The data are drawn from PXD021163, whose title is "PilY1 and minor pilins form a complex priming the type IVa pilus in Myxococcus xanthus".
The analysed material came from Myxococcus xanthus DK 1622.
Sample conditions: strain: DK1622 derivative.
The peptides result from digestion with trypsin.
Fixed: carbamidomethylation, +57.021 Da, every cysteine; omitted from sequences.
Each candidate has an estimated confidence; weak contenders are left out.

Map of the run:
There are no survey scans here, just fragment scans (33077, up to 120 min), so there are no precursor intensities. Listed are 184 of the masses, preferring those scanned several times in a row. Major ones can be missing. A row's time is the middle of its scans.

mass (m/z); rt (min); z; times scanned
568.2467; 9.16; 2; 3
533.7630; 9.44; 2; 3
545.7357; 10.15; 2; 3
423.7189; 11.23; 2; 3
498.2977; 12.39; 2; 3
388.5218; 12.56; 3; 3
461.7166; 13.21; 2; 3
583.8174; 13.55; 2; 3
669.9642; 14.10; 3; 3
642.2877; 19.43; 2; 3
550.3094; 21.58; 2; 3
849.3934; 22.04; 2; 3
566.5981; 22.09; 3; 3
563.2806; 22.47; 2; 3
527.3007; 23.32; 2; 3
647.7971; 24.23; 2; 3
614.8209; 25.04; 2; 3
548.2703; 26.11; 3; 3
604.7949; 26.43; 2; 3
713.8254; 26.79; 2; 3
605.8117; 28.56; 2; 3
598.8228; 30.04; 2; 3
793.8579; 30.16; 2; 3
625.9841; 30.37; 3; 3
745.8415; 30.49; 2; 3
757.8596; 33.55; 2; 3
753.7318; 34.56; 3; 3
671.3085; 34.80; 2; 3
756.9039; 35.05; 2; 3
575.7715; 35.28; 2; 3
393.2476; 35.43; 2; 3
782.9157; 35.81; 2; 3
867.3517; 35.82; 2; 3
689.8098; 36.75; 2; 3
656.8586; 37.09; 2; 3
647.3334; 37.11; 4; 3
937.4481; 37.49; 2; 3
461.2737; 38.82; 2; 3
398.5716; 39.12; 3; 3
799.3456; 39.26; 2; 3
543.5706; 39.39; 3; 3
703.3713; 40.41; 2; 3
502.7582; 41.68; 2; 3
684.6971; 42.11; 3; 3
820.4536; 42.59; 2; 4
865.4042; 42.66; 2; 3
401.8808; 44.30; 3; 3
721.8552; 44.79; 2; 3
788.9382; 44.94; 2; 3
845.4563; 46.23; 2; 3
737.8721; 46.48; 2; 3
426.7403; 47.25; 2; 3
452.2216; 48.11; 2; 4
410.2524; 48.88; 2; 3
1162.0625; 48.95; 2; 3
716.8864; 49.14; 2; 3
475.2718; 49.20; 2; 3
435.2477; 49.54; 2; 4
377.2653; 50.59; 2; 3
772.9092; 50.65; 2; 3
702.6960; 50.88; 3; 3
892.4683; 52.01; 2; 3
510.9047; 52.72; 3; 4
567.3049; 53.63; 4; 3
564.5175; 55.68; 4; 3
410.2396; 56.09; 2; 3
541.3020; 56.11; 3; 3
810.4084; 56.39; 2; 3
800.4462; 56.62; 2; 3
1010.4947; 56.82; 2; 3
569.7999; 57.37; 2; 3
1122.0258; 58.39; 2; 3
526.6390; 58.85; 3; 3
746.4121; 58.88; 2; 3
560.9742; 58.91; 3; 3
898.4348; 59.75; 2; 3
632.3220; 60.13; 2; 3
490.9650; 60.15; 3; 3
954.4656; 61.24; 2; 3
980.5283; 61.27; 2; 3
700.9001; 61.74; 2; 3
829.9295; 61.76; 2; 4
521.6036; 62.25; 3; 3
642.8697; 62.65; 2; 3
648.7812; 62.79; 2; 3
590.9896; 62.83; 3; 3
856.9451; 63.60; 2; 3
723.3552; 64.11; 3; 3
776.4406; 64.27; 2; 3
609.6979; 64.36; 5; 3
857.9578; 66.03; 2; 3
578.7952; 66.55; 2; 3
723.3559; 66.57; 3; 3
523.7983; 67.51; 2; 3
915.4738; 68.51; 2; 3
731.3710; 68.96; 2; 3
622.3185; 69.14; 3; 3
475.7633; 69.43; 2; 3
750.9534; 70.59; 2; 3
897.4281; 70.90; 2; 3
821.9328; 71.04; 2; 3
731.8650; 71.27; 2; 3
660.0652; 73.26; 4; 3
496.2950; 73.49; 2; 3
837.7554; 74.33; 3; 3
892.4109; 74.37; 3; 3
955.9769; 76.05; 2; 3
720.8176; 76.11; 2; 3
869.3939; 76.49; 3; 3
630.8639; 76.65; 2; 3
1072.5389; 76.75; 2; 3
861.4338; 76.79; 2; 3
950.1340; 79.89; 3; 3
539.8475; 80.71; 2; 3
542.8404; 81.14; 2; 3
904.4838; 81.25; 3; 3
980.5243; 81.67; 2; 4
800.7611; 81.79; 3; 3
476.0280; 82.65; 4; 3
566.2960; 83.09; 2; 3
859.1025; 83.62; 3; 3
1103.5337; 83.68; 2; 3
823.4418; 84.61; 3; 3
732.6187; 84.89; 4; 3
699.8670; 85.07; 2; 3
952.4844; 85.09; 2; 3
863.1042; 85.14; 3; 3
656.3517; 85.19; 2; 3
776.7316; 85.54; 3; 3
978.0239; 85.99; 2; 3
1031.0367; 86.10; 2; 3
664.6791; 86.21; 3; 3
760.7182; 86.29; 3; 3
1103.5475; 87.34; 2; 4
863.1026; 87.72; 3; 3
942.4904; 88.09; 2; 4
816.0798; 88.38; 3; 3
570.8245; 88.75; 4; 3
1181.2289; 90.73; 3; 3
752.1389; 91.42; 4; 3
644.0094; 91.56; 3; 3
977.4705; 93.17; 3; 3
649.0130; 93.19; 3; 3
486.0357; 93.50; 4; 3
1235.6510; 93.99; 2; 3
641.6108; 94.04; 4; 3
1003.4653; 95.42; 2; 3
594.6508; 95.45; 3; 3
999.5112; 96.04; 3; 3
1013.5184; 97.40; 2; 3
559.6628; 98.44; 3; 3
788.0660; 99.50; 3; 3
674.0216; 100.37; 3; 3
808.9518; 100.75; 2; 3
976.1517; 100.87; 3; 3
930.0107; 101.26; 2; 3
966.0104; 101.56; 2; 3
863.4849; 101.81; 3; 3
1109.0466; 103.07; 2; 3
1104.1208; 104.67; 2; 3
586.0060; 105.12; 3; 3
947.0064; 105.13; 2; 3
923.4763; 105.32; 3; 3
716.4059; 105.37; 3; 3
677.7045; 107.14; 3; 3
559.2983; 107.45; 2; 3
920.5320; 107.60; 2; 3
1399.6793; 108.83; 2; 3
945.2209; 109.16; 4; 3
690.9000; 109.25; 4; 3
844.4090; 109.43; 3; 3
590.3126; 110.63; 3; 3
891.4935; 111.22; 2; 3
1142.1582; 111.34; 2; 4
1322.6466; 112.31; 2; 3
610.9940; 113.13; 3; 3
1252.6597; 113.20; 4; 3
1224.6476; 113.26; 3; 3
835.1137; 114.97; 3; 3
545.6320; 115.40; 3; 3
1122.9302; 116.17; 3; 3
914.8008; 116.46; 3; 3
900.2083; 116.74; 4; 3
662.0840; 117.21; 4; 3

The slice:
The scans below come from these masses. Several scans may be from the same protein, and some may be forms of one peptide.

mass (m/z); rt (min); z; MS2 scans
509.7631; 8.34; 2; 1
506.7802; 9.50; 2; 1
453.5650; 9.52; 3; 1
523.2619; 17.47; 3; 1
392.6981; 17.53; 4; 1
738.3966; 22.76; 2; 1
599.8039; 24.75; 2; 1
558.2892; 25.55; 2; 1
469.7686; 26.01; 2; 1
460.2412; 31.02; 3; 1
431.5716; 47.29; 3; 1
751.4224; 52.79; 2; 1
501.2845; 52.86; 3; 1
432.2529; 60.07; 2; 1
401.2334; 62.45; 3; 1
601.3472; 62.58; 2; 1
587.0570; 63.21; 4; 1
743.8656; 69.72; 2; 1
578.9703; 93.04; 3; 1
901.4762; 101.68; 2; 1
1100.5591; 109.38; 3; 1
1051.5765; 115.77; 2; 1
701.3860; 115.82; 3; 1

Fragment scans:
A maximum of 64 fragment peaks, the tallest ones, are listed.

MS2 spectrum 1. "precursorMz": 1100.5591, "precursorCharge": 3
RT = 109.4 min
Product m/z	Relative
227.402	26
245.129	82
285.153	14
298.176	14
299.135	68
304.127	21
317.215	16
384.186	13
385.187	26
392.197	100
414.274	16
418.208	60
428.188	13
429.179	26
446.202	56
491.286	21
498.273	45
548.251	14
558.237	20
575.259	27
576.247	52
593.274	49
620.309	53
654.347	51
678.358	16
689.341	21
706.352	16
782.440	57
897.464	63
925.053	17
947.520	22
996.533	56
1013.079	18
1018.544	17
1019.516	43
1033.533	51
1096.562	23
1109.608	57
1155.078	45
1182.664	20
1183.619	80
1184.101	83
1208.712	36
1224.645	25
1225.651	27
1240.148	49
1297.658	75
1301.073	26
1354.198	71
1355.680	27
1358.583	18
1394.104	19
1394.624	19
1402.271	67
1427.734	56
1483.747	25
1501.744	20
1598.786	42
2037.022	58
Marked peaks:
245.129 → int PF
299.135 → b3
317.215 → y3
392.197 → int PFF
418.208 → a4
428.188 → b4-18
429.179 → b4-17
446.202 → b4
491.286 → y5
575.259 → b5-18
576.247 → b5-17
593.274 → b5
620.309 → int PFFID
654.347 → y6
678.358 → a6
689.341 → b6-17
706.352 → b6
782.440 → y7
897.464 → y8
996.533 → y9
1033.533 → y28(3+)
1109.608 → y10
1155.078 → y21(2+)
1183.619 → y22(2+)
1224.645 → y11
1225.651 → y11 M+1
1240.148 → y23(2+)
1297.658 → y24(2+)
1354.198 → y25(2+)
1427.734 → y26(2+)
1483.747 → y13
1598.786 → y14
2037.022 → y18
Rank 1: SNPFFIDLGGSKPVELDMQDLVDKYSSIGK (secure, 99%)
Source protein: Membrane protein (MXAN_6520, Q1CY80)

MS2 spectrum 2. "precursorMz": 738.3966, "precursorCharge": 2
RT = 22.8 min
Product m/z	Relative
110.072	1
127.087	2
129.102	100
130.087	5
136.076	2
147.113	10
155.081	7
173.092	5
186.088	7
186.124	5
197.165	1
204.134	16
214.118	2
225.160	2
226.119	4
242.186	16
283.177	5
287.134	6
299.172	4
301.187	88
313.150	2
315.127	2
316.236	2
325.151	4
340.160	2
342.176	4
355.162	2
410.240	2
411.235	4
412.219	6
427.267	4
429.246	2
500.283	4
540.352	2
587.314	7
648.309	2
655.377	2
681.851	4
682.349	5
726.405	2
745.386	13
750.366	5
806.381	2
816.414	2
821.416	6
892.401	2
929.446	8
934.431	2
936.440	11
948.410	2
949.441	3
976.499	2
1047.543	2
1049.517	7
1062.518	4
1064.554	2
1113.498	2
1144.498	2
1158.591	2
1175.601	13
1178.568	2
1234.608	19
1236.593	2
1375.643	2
Marked peaks:
127.087 → int PG-28
129.102 → y1-18
130.087 → y1-17
136.076 → imm(Y)
147.113 → y1
155.081 → int PG
186.088 → int GQ
186.124 → y2-18
204.134 → y2
225.160 → b2-17
226.119 → int QP
242.186 → b2
283.177 → y3-18
287.134 → int SAQ
299.172 → int GQI
301.187 → y3
410.240 → b4-17
411.235 → y4-18
412.219 → y4-17
427.267 → b4
429.246 → y4
500.283 → y5
540.352 → b5
587.314 → y6
655.377 → b6
681.851 → y13(2+)
682.349 → y13(2+) M+1
726.405 → b7
750.366 → y7
821.416 → y8
936.440 → y9
976.499 → b9
1047.543 → b10
1049.517 → y10
1158.591 → b11-17
1175.601 → b11
1234.608 → y12
Rank 1: LKGQIDAYSAQPGK (secure, 99%)
Source protein: Membrane protein (MXAN_6520, Q1CY80)

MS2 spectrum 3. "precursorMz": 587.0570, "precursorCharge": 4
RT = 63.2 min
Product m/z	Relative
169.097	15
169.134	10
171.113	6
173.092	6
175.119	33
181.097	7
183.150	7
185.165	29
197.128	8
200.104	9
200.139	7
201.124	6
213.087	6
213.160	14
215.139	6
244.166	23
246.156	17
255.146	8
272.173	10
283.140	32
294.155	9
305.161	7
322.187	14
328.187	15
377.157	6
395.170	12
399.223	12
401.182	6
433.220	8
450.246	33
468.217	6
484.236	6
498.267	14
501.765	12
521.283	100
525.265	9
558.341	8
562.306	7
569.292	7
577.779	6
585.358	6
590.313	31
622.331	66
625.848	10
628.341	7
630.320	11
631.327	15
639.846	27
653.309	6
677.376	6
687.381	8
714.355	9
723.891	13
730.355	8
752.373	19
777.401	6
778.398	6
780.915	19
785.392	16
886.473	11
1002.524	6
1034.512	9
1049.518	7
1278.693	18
Marked peaks:
169.097 → int PA
169.134 → int VP-28
173.092 → int TA
175.119 → y1
185.165 → a2
197.128 → int VP
200.104 → int AQ
200.139 → int AK
213.160 → b2
283.140 → int PAN
294.155 → int VHG
305.161 → y2-17
322.187 → y2
328.187 → b3
399.223 → b4
433.220 → y3-17
450.246 → y3
521.283 → y4
525.265 → y9-18(2+)
590.313 → b11(2+)
622.331 → y5
631.327 → b12-17(2+)
639.846 → b12(2+)
653.309 → int PFDVHG
723.891 → b14(2+)
780.915 → b15(2+)
785.392 → y6
886.473 → b8
1049.518 → y9-18
1278.693 → b12
Rank 1: VLDAKPFDVHGVPANYTAQFR (secure, 99%)
Source protein: Membrane protein (MXAN_6520, Q1CY80)

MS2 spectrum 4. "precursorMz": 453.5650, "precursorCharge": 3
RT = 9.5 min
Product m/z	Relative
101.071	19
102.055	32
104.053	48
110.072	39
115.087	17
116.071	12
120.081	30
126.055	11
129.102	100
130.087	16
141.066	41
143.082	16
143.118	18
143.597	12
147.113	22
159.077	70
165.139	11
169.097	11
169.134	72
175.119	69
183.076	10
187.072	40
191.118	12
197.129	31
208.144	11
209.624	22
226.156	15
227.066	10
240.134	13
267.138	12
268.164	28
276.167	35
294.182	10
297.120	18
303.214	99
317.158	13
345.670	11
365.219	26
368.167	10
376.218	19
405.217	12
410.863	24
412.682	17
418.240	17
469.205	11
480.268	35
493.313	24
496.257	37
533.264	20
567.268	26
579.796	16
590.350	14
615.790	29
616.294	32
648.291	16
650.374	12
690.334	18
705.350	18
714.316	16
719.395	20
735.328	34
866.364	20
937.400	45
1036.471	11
Marked peaks:
104.053 → imm(M)
143.597 → y2-17(2+)
175.119 → y1
208.144 → b2-18
209.624 → y3(2+)
226.156 → b2
267.138 → y4(2+)
268.164 → int PVA
294.182 → int PPV
303.214 → y2
365.219 → int PPVA
368.167 → y6(2+)
410.863 → y11(3+)
418.240 → y3
469.205 → y8(2+)
493.313 → b5
496.257 → int PPVAM
533.264 → y4
567.268 → y10(2+)
615.790 → y11(2+)
616.294 → y11(2+) M+1
648.291 → y5
735.328 → y6
866.364 → y7
937.400 → y8
1036.471 → y9
Rank 1: KPPVAMSDDDKR (secure, 99%)
Source protein: Chain length determinant family protein (MXAN_7421, Q1CVP6)

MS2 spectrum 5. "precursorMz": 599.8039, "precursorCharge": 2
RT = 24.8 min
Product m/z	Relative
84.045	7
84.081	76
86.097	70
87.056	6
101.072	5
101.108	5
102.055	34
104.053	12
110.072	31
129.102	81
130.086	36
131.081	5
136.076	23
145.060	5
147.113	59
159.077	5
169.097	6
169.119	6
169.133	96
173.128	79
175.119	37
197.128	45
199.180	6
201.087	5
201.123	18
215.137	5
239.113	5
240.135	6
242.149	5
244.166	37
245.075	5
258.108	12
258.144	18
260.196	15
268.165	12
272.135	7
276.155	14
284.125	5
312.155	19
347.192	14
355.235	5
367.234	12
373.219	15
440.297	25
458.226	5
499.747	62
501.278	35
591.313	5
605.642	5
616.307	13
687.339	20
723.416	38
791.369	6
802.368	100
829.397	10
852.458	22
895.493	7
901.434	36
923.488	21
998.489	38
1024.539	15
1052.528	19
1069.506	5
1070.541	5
Marked peaks:
84.045 → imm(Q-17)
86.097 → imm(L/I)
101.072 → imm(Q)
173.128 → a2
175.119 → y1
201.123 → b2
312.155 → int PVD
373.219 → y3
499.747 → y9(2+)
501.278 → y4
616.307 → y5
687.339 → y6
802.368 → y7
901.434 → y8
998.489 → y9
Rank 1: SIPVDADQPTR (probable, 90%)
Source protein: Chain length determinant family protein (MXAN_7421, Q1CVP6)

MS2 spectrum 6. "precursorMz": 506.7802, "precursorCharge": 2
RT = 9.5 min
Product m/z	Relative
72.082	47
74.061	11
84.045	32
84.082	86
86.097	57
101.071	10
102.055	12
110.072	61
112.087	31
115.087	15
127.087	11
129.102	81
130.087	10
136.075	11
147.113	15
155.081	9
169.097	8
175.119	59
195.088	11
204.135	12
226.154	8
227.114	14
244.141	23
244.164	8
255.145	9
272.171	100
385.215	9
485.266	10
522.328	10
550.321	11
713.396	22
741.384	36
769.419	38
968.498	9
Marked peaks:
72.082 → imm(V)
74.061 → imm(T)
84.045 → imm(E-18)
102.055 → imm(E)
112.087 → imm(R-17)
175.119 → y1
227.114 → b2-17
244.141 → b2
255.145 → y2-17
272.171 → y2
385.215 → y7(2+)
713.396 → a7
741.384 → b7
769.419 → y7
Rank 1: SRPAVTEPR (probable, 90%)
Source protein: histidine kinase (MXAN_0245, Q1DFP7)

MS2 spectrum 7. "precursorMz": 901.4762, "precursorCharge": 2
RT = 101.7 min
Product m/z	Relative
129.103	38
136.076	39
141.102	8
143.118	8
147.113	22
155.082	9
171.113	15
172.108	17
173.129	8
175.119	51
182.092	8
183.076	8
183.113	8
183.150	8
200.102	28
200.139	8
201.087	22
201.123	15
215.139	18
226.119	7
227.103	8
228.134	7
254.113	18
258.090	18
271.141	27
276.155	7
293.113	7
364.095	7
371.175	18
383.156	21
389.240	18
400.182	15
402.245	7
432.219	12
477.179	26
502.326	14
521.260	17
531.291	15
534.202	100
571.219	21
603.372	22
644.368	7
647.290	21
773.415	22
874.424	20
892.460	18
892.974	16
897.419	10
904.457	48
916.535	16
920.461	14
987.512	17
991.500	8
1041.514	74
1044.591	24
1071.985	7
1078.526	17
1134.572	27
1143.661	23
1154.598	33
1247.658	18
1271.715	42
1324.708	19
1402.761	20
Marked peaks:
129.103 → y1-18
147.113 → y1
172.108 → a2
182.092 → b2-18
183.076 → b2-17
200.102 → b2
228.134 → int GAV
254.113 → b3-17
271.141 → b3
276.155 → y2
383.156 → b4-17
389.240 → y3
400.182 → b4
502.326 → y4
571.219 → b6-17
603.372 → y5
892.460 → precursor-18(2+)
916.535 → y8
1044.591 → y9
1143.661 → y10
1271.715 → y12
1402.761 → y13
Rank 1: QAAEMGAVQEAITILEK (secure, 99%)
Source protein: Chain length determinant family protein (MXAN_7421, Q1CVP6)

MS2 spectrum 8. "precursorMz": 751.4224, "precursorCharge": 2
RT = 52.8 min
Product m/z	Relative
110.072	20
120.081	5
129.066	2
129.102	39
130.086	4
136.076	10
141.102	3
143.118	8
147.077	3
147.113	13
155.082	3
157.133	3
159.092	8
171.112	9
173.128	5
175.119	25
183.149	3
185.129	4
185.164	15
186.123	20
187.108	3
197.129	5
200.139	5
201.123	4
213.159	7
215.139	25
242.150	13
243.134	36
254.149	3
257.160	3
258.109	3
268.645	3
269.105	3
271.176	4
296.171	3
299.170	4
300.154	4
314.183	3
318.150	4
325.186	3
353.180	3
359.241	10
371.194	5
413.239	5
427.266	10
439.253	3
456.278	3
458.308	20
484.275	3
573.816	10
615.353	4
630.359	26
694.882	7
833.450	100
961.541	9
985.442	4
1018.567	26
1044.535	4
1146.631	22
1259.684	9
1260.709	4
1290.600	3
Marked peaks:
129.066 → int GA
136.076 → imm(Y)
143.118 → int LG-28
157.133 → int AI-28
171.112 → int LG
175.119 → y1
185.129 → int AI
186.123 → int GK
215.139 → a2
242.150 → int LGA
243.134 → b2
257.160 → int AGK
271.176 → y2-17
299.170 → int LGAG
300.154 → int ELG
314.183 → int GAGK
359.241 → y3
371.194 → int ELGA
413.239 → b4
456.278 → a5
458.308 → y4
484.275 → b5
573.816 → y11(2+)
630.359 → y12(2+)
694.882 → y13(2+)
833.450 → y7
961.541 → y8
1018.567 → y9
1044.535 → b10
1146.631 → y11
Rank 1: LELGAGKPYDVAIR (secure, 99%)
Source protein: Membrane protein (MXAN_6520, Q1CY80)

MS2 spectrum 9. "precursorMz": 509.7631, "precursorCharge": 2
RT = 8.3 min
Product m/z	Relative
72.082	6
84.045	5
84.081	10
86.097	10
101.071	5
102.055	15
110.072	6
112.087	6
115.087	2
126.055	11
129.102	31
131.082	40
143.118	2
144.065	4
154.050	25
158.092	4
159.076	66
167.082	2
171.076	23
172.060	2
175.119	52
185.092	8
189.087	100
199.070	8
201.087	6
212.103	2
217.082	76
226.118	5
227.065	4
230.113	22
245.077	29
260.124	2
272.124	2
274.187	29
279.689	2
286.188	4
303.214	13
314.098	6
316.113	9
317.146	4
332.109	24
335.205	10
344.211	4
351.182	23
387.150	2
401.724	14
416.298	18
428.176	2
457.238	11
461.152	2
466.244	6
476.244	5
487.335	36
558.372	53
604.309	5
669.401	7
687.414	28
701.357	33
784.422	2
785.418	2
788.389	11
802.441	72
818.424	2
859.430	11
Marked peaks:
84.045 → imm(E-18)
84.081 → imm(K-17)
86.097 → imm(L/I)
102.055 → imm(E)
112.087 → imm(R-17)
158.092 → y1-17
175.119 → y1
189.087 → a2
199.070 → b2-18
201.087 → int EA
217.082 → b2
227.065 → int ED-18
245.077 → int ED
272.124 → int EAA
279.689 → y5(2+)
286.188 → y2-17
303.214 → y2
314.098 → b3-18
316.113 → int DEA
332.109 → b3
335.205 → y6-18(2+)
344.211 → y6(2+)
387.150 → int DEAA
401.724 → y7(2+)
416.298 → y3
457.238 → y8-18(2+)
461.152 → b4
466.244 → y8(2+)
487.335 → y4
558.372 → y5
669.401 → y6-18
687.414 → y6
785.418 → y7-17
802.441 → y7
Rank 1: SEDEAALKR (secure, 99%)
Source protein: Membrane protein (MXAN_6520, Q1CY80)

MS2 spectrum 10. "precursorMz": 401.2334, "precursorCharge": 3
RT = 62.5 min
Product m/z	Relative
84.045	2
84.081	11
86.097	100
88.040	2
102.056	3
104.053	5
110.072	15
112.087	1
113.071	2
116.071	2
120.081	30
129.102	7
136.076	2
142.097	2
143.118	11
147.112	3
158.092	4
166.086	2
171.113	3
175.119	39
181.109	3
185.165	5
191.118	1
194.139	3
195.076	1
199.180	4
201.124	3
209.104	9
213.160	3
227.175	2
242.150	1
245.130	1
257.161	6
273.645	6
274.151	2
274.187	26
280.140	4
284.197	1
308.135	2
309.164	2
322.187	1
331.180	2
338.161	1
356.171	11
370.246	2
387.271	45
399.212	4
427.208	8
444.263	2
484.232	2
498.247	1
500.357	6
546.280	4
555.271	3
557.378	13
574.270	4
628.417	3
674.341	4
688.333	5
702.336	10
Marked peaks:
86.097 → imm(L/I)
110.072 → imm(H)
112.087 → imm(R-17)
120.081 → imm(F)
143.118 → int GL-28
158.092 → y1-17
171.113 → int GL
175.119 → y1
181.109 → int AH-28
185.165 → int LV-28
191.118 → a2
194.139 → y3(2+)
199.180 → int LL-28
209.104 → int AH
213.160 → int LV
227.175 → int LL
242.150 → int AGL
257.161 → y2-17
274.187 → y2
280.140 → int AHA
284.197 → int GLL
338.161 → b3-18
356.171 → b3
370.246 → y3-17
387.271 → y3
399.212 → b8-18(2+)
427.208 → b4
500.357 → y4
557.378 → y5
628.417 → y6
674.341 → a7
702.336 → b7
Rank 1: FAHAFAGLLVR (secure, 99%)
Source protein: Membrane protein (MXAN_6520, Q1CY80)

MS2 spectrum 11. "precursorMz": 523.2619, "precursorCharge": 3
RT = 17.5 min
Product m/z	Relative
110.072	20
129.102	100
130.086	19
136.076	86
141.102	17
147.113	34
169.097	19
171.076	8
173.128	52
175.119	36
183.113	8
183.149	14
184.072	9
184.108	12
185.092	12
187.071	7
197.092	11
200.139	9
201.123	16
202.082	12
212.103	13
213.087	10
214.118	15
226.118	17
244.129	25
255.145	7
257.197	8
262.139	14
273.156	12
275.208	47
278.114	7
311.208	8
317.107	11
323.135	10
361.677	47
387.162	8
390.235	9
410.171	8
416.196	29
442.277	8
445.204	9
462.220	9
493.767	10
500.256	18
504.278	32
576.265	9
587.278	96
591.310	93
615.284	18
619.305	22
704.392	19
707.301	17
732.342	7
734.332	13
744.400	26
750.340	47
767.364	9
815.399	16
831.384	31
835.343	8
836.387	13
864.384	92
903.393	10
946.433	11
Marked peaks:
129.102 → y1-18
130.086 → y1-17
136.076 → imm(Y)
147.113 → y1
173.128 → a2
183.113 → b2-18
184.072 → int SN-18
201.123 → b2
202.082 → int SN
244.129 → y4-17(2+)
257.197 → y2-18
275.208 → y2
278.114 → int YN
317.107 → int SND
387.162 → int RDD
390.235 → y3
445.204 → int SNDK
504.278 → y4
587.278 → b5
591.310 → y5
704.392 → y6
750.340 → b6
836.387 → a7
864.384 → b7
Rank 1: SIRDDYNISNDKK (secure, 99%)
Source protein: Membrane protein (MXAN_6520, Q1CY80)

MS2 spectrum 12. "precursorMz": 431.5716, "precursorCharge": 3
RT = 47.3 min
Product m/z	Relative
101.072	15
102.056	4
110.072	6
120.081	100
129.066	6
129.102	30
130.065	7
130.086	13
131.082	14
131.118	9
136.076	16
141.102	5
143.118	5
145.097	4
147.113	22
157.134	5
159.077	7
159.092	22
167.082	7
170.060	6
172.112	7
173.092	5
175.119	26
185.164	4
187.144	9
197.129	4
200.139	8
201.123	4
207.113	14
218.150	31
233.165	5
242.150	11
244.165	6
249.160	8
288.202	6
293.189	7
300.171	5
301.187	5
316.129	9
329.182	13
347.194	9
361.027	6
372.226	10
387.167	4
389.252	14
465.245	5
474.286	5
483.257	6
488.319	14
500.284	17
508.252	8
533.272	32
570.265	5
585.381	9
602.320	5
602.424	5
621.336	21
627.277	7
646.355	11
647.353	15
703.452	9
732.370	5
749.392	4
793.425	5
Marked peaks:
101.072 → imm(Q)
102.056 → imm(E)
120.081 → imm(F)
129.102 → y1-18
130.086 → y1-17
145.097 → int AT-28
147.113 → y1
159.092 → imm(W)
173.092 → int AT
200.139 → b2
201.123 → y2-17
218.150 → y2
300.171 → int LW
301.187 → b3
316.129 → int WE
329.182 → y3-18
347.194 → y3
372.226 → b4
387.167 → int WEA
465.245 → b8-17(2+)
483.257 → b5-17
500.284 → b5
533.272 → y4
646.355 → y5
647.353 → b6
793.425 → y6
Rank 1: KATAQFLWEAK (secure, 99%)
Source protein: Type IV pilus assembly protein PilC (pilC, Q1D0A0)

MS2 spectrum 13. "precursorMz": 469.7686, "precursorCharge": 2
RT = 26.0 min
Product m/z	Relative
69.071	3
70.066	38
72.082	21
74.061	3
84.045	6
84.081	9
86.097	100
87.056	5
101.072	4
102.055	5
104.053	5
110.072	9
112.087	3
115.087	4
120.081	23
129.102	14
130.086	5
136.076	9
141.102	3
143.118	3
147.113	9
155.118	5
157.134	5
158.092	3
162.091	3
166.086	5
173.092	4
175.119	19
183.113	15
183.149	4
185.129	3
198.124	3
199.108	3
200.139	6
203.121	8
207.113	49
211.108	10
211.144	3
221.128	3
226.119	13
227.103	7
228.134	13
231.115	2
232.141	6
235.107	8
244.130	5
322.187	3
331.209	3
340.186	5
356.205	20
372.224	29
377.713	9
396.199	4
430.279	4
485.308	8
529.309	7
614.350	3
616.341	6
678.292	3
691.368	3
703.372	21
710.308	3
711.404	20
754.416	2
Marked peaks:
70.066 → imm(P)
84.045 → imm(E-18)
84.081 → imm(K-17)
86.097 → imm(L/I)
87.056 → imm(N)
101.072 → imm(Q)
102.055 → imm(E)
129.102 → y1-18
130.086 → y1-17
147.113 → y1
183.149 → int LP-28
198.124 → int PQ-28
199.108 → int PE-28
200.139 → a2
211.108 → b2-17
211.144 → int LP
226.119 → int PQ
227.103 → int PE
228.134 → b2
340.186 → int PEL
356.205 → y6(2+)
372.224 → y3
485.308 → y4
614.350 → y5
711.404 → y6
Rank 1: INPELPQK (secure, 99%)
Source protein: Membrane protein (MXAN_6520, Q1CY80)

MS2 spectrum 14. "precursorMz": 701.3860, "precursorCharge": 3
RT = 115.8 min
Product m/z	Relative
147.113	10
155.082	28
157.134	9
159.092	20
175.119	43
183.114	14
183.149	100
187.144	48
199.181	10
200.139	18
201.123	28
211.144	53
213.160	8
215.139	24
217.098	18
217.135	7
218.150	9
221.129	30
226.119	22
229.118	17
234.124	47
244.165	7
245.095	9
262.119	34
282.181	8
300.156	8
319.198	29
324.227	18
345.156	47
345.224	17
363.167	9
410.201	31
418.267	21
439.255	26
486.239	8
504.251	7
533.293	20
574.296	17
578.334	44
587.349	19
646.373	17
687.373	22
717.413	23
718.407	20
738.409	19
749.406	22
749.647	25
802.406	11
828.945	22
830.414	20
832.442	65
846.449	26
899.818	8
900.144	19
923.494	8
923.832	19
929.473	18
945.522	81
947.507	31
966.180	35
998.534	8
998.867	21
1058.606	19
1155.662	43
Marked peaks:
147.113 → y1
187.144 → a2
200.139 → y2-18
201.123 → y2-17
215.139 → b2
218.150 → y2
244.165 → a3
300.156 → int LDA
319.198 → y3
324.227 → int PIL
418.267 → y4
439.255 → int PILD
486.239 → b5-18
504.251 → b5
533.293 → y5
578.334 → y11(2+)
646.373 → y6
717.413 → y7
830.414 → b9-18
832.442 → y8
929.473 → b10-18
945.522 → y9
1058.606 → y10
1155.662 → y11
Rank 1: TLGTMISSGVPILDALDVTAK (secure, 99%)
Source protein: Type IV pilus assembly protein PilC (pilC, Q1D0A0)

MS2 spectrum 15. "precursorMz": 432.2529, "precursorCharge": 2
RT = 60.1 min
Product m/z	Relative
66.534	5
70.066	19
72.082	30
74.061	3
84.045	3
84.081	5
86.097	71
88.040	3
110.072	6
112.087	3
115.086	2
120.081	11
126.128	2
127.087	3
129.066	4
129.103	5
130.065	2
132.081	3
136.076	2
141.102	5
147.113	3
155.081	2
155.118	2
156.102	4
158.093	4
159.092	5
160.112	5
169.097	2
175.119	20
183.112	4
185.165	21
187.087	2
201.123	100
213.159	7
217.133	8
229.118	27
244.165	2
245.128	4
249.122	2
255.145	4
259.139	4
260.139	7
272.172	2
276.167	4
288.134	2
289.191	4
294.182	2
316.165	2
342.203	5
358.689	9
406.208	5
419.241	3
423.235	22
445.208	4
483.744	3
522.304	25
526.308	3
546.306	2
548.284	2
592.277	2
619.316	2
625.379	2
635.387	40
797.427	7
Marked peaks:
72.082 → imm(V)
74.061 → imm(T)
86.097 → imm(L/I)
88.040 → a1
112.087 → imm(R-17)
120.081 → imm(F)
158.093 → y1-17
175.119 → y1
185.165 → int LV-28
201.123 → a2
213.159 → int LV
229.118 → b2
249.122 → int FT
259.139 → y2-17
276.167 → y2
342.203 → b3
406.208 → y3-17
423.235 → y3
522.304 → y4
635.387 → y5
Rank 1: DILVFTR (secure, 99%)
Source protein: Type IV pilus assembly protein PilC (pilC, Q1D0A0)

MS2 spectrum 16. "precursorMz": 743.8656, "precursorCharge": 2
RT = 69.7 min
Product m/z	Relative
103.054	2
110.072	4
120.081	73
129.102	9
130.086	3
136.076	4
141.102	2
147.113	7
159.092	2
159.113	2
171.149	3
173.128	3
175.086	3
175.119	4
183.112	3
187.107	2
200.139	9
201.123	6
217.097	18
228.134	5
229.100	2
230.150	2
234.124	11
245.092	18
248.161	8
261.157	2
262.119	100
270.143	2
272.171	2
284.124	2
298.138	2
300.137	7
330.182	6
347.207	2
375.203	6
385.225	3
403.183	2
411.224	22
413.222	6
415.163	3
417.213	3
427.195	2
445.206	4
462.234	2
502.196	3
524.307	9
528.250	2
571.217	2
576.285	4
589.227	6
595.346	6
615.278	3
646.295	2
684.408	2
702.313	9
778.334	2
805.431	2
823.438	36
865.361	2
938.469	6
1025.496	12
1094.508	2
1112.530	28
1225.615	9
Marked peaks:
120.081 → imm(F)
129.102 → y1-18
130.086 → y1-17
136.076 → imm(Y)
147.113 → y1
173.128 → int IS-28
183.112 → int IS-18
200.139 → int NI-28
201.123 → int IS
228.134 → int NI
229.100 → int PM
230.150 → y2-18
234.124 → a2
245.092 → b2-17
248.161 → y2
262.119 → b2
300.137 → int PMA
347.207 → a3
375.203 → b3
403.183 → int ISSD
411.224 → y3
413.222 → int PMAI
415.163 → int DPMA
445.206 → b4-17
462.234 → b4
524.307 → y4
576.285 → int PMAIY
595.346 → y5
805.431 → y7-18
823.438 → y7
938.469 → y8
1025.496 → y9
1112.530 → y10
1225.615 → y11
Rank 1: FNISSDPMAIYTK (secure, 99%)
Source protein: Membrane protein (MXAN_6520, Q1CY80)

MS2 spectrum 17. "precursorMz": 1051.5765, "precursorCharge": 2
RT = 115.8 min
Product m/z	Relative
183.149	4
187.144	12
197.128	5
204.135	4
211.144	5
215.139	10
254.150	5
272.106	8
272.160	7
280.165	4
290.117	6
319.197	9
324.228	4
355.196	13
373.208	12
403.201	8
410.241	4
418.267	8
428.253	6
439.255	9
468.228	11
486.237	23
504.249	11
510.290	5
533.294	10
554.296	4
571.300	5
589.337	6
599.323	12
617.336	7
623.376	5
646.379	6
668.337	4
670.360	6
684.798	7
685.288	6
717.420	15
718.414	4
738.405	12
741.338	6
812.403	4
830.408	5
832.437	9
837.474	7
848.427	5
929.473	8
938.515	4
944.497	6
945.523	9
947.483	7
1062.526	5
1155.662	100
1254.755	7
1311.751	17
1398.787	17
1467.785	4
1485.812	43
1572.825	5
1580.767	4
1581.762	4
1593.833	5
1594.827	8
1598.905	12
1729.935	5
Same neutral mass as scan 14, at another charge and at about the same time. The peaks in common include that scan's y3, y4, y5, y6, y7, y8, y9 and y11.
Marked peaks:
183.149 → int PI-28
187.144 → a2
197.128 → b2-18
211.144 → int PI
215.139 → b2
254.150 → b3-18
272.106 → int GTM-18
272.160 → b3
290.117 → int GTM
319.197 → y3
324.228 → int PIL
355.196 → b4-18
373.208 → b4
403.201 → int LGTM
418.267 → y4
439.255 → int PILD
486.237 → b5-18
504.249 → b5
510.290 → int PILDA
533.294 → y5
589.337 → a6
599.323 → b6-18
617.336 → b6
623.376 → int PILDAL
646.379 → y6
717.420 → y7
830.408 → b9-18
832.437 → y8
848.427 → b9
929.473 → b10-18
944.497 → y19(2+)
945.523 → y9
947.483 → b10
1155.662 → y11
1311.751 → y13
1398.787 → y14
1467.785 → y15-18
1485.812 → y15
1598.905 → y16
1729.935 → y17
Rank 1: TLGTMISSGVPILDALDVTAK (secure, 99%)
Source protein: Type IV pilus assembly protein PilC (pilC, Q1D0A0)

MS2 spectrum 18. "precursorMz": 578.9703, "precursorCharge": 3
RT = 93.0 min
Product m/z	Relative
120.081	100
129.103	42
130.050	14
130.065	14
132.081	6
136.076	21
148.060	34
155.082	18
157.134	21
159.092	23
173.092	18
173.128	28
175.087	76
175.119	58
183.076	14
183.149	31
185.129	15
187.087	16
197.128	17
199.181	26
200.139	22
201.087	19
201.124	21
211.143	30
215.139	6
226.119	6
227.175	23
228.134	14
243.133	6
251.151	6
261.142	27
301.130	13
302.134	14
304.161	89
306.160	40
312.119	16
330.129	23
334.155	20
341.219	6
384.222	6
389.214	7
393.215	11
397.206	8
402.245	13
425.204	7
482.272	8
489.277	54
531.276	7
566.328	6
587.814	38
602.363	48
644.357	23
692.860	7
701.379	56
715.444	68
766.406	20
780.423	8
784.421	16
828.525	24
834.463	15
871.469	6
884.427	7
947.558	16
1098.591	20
Marked peaks:
120.081 → imm(F)
159.092 → imm(W)
175.119 → y1
304.161 → y2
306.160 → a2
334.155 → b2
341.219 → int NII
393.215 → y6(2+)
482.272 → int PLRD
531.276 → y8(2+)
587.814 → y9(2+)
644.357 → y10(2+)
692.860 → y11-17(2+)
701.379 → y11(2+)
Rank 1: FWNIIFEPLRDER (secure, 99%)
Source protein: histidine kinase (MXAN_0245, Q1DFP7)

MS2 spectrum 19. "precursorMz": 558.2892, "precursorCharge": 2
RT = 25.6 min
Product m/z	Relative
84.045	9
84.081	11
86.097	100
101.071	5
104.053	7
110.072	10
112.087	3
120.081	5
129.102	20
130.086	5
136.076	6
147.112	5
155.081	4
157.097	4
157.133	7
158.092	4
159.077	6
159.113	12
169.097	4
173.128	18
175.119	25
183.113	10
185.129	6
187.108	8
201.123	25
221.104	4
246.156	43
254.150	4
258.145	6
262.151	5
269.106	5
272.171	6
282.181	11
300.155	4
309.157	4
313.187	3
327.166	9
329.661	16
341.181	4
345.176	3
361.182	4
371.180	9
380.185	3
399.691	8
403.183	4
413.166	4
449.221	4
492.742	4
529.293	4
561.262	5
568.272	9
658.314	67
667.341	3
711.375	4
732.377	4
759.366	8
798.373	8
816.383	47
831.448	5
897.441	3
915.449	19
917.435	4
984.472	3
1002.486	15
Marked peaks:
86.097 → imm(L/I)
112.087 → imm(R-17)
158.092 → y1-17
159.113 → int SV-28
169.097 → int SV-18
173.128 → a2
175.119 → y1
183.113 → b2-18
187.108 → int SV
201.123 → b2
282.181 → b3-18
399.691 → y7-18(2+)
449.221 → y8-18(2+)
492.742 → y9-18(2+)
798.373 → y7-18
816.383 → y7
897.441 → y8-18
915.449 → y8
984.472 → y9-18
1002.486 → y9
Rank 1: LSVDDLPSNR (probable, 85%); or something else (outside chance, 15%)
Source protein: histidine kinase (MXAN_0245, Q1DFP7)

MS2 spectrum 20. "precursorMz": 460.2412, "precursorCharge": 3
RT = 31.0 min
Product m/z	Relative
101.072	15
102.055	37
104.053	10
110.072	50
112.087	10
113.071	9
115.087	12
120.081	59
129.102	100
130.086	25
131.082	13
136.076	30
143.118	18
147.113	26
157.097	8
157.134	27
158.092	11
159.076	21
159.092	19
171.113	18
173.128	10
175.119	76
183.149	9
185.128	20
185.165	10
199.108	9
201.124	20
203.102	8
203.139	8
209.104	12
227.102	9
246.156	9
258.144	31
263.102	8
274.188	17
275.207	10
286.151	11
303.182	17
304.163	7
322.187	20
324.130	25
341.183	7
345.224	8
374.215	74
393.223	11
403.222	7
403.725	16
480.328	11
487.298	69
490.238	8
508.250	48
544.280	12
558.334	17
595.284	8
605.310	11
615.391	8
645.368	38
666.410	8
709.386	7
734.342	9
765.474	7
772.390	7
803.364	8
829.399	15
Marked peaks:
101.072 → imm(Q)
102.055 → imm(E)
110.072 → imm(H)
112.087 → imm(R-17)
131.082 → int SA-28
157.134 → a2
158.092 → y1-17
159.076 → int SA
175.119 → y1
185.128 → b2
199.108 → int PE-28
209.104 → int HA
227.102 → int PE
286.151 → y2-17
303.182 → y2
322.187 → b3
324.130 → int HAD
374.215 → y3
393.223 → b4
487.298 → y4
490.238 → b5-18
508.250 → b5
558.334 → y5
605.310 → b6
645.368 → y6
734.342 → b7
803.364 → b8-18
Rank 1: AIHADPESALAQR (secure, 99%)
Source protein: histidine kinase (MXAN_0245, Q1DFP7)

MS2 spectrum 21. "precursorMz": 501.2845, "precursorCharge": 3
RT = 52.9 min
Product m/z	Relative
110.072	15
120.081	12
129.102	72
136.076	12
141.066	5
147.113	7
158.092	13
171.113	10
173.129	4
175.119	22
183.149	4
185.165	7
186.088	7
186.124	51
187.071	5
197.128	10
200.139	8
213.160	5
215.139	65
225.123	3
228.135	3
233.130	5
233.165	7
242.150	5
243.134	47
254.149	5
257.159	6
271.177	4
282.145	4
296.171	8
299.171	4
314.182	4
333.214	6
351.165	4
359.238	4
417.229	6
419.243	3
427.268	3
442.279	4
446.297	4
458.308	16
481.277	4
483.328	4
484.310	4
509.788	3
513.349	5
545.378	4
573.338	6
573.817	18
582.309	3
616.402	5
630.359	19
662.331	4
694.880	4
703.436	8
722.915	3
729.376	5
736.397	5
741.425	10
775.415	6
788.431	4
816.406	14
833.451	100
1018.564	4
The same neutral mass as scan 8, at another charge and at about the same time. Shared peaks include that scan's y1, y3, y4, y7, y9, y11(2+), y12(2+) and y13(2+).
Marked peaks:
136.076 → imm(Y)
158.092 → y1-17
171.113 → int LG
175.119 → y1
186.088 → int GAG
186.124 → int GK
215.139 → a2
225.123 → b2-18
242.150 → int LGA
243.134 → b2
257.159 → int AGK
271.177 → y2-17
299.171 → int LGAG
314.182 → int GAGK
359.238 → y3
417.229 → y7(2+)
458.308 → y4
481.277 → y8(2+)
509.788 → y9(2+)
573.338 → y5
573.817 → y11(2+)
630.359 → y12(2+)
694.880 → y13(2+)
736.397 → y6
833.451 → y7
1018.564 → y9
Rank 1: LELGAGKPYDVAIR (secure, 99%)
Source protein: Membrane protein (MXAN_6520, Q1CY80)

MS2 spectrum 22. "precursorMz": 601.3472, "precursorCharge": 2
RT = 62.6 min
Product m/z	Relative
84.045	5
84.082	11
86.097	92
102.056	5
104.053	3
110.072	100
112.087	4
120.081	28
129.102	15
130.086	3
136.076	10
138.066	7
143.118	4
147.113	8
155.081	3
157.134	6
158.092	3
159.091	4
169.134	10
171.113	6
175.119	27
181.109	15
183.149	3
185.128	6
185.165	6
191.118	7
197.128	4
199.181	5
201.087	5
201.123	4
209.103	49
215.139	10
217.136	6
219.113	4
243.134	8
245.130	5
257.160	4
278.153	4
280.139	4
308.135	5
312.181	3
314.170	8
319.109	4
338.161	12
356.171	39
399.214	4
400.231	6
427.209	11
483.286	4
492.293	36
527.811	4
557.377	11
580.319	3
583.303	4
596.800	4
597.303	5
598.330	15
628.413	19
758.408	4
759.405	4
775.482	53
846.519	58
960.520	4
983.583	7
The same neutral mass as scan 10, in a different charge state and at about the same time. Recurring here: scan 10's b3, b4, y1, y5 and y6.
Marked peaks:
86.097 → imm(L/I)
110.072 → imm(H)
112.087 → imm(R-17)
120.081 → imm(F)
143.118 → int GL-28
158.092 → y1-17
171.113 → int GL
175.119 → y1
181.109 → int AH-28
191.118 → a2
209.103 → int AH
219.113 → b2
257.160 → y2-17
280.139 → int AHA
338.161 → b3-18
356.171 → b3
399.214 → a4
427.209 → b4
492.293 → y9(2+)
527.811 → y10(2+)
557.377 → y5
628.413 → y6
775.482 → y7
846.519 → y8
983.583 → y9
Rank 1: FAHAFAGLLVR (secure, 99%)
Source protein: Membrane protein (MXAN_6520, Q1CY80)

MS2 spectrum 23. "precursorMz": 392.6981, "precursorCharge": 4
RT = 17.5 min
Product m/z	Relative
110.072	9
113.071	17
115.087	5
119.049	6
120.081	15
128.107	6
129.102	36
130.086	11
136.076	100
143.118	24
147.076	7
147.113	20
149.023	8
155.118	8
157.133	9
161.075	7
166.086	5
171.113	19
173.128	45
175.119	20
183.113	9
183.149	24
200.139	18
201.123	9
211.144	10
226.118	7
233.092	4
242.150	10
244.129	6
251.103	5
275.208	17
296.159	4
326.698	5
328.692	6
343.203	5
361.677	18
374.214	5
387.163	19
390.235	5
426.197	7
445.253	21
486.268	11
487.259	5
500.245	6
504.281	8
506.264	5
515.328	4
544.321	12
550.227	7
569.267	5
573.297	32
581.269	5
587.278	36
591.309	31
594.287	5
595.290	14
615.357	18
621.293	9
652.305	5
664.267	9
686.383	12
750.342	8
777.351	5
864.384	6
The same neutral mass as scan 11, in a different charge state and at about the same time. Shared peaks include scan 11's b5, b6, b7, y1, y2, y3, y4 and y5.
Marked peaks:
129.102 → y1-18
130.086 → y1-17
136.076 → imm(Y)
147.113 → y1
173.128 → a2
183.113 → b2-18
201.123 → b2
244.129 → y4-17(2+)
275.208 → y2
296.159 → y5(2+)
387.163 → int RDD
390.235 → y3
486.268 → y4-18
500.245 → int IRDD
504.281 → y4
550.227 → int RDDY
569.267 → b5-18
573.297 → y5-18
587.278 → b5
591.309 → y5
686.383 → y6-18
750.342 → b6
864.384 → b7
Rank 1: SIRDDYNISNDKK (secure, 99%)
Source protein: Membrane protein (MXAN_6520, Q1CY80)
Further peaks fit a co-eluting peptide: GLAVAAQR/2 at m/z 393.24, with b2 171.113, y1 175.119, b3 242.150, y3 374.214, y4 445.253, y5 544.321, y6 615.357

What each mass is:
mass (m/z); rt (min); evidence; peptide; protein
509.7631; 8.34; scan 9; SEDEAALKR; Membrane protein (Q1CY80)
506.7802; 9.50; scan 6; SRPAVTEPR; histidine kinase (Q1DFP7)
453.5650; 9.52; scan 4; KPPVAMSDDDKR; Chain length determinant family protein (Q1CVP6)
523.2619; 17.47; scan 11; SIRDDYNISNDKK; Membrane protein (Q1CY80)
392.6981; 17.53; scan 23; SIRDDYNISNDKK; Membrane protein (Q1CY80)
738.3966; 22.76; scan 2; LKGQIDAYSAQPGK; Membrane protein (Q1CY80)
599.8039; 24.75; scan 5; SIPVDADQPTR; Chain length determinant family protein (Q1CVP6)
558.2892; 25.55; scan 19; LSVDDLPSNR; histidine kinase (Q1DFP7)
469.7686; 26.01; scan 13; INPELPQK; Membrane protein (Q1CY80)
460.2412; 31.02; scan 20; AIHADPESALAQR; histidine kinase (Q1DFP7)
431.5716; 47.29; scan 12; KATAQFLWEAK; pilC
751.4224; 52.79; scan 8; LELGAGKPYDVAIR; Membrane protein (Q1CY80)
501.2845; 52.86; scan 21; LELGAGKPYDVAIR; Membrane protein (Q1CY80)
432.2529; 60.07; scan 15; DILVFTR; pilC
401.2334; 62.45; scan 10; FAHAFAGLLVR; Membrane protein (Q1CY80)
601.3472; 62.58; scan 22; FAHAFAGLLVR; Membrane protein (Q1CY80)
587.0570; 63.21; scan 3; VLDAKPFDVHGVPANYTAQFR; Membrane protein (Q1CY80)
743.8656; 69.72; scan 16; FNISSDPMAIYTK; Membrane protein (Q1CY80)
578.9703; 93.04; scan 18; FWNIIFEPLRDER; histidine kinase (Q1DFP7)
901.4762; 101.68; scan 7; QAAEMGAVQEAITILEK; Chain length determinant family protein (Q1CVP6)
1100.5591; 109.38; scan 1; SNPFFIDLGGSKPVELDMQDLVDKYSSIGK; Membrane protein (Q1CY80)
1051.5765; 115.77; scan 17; TLGTMISSGVPILDALDVTAK; pilC
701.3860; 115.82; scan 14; TLGTMISSGVPILDALDVTAK; pilC

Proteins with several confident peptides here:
- Scans 1, 2, 3, 8, 9, 10, 11, 13, 16, 21, 22 and 23: 9 peptides of Membrane protein (MXAN_6520, Q1CY80). These scans cover residues 13-23, 85-93, 152-181, 183-195, 220-233, 349-362, 426-433, 527-539 and 618-638 of its 894 residues.
- Scans 4, 5 and 7: 3 peptides of Chain length determinant family protein (MXAN_7421, Q1CVP6). These scans cover residues 104-114, 156-167 and 217-233 of its 507 residues.
- Scans 6, 18, 19 and 20: 4 peptides of histidine kinase (MXAN_0245, Q1DFP7). These scans cover residues 44-52, 288-300, 389-398 and 490-502 of its 689 residues.
- Scans 12, 14, 15 and 17: 3 peptides of Type IV pilus assembly protein PilC (pilC, Q1D0A0). These scans cover residues 14-24, 79-85 and 289-309 of its 417 residues.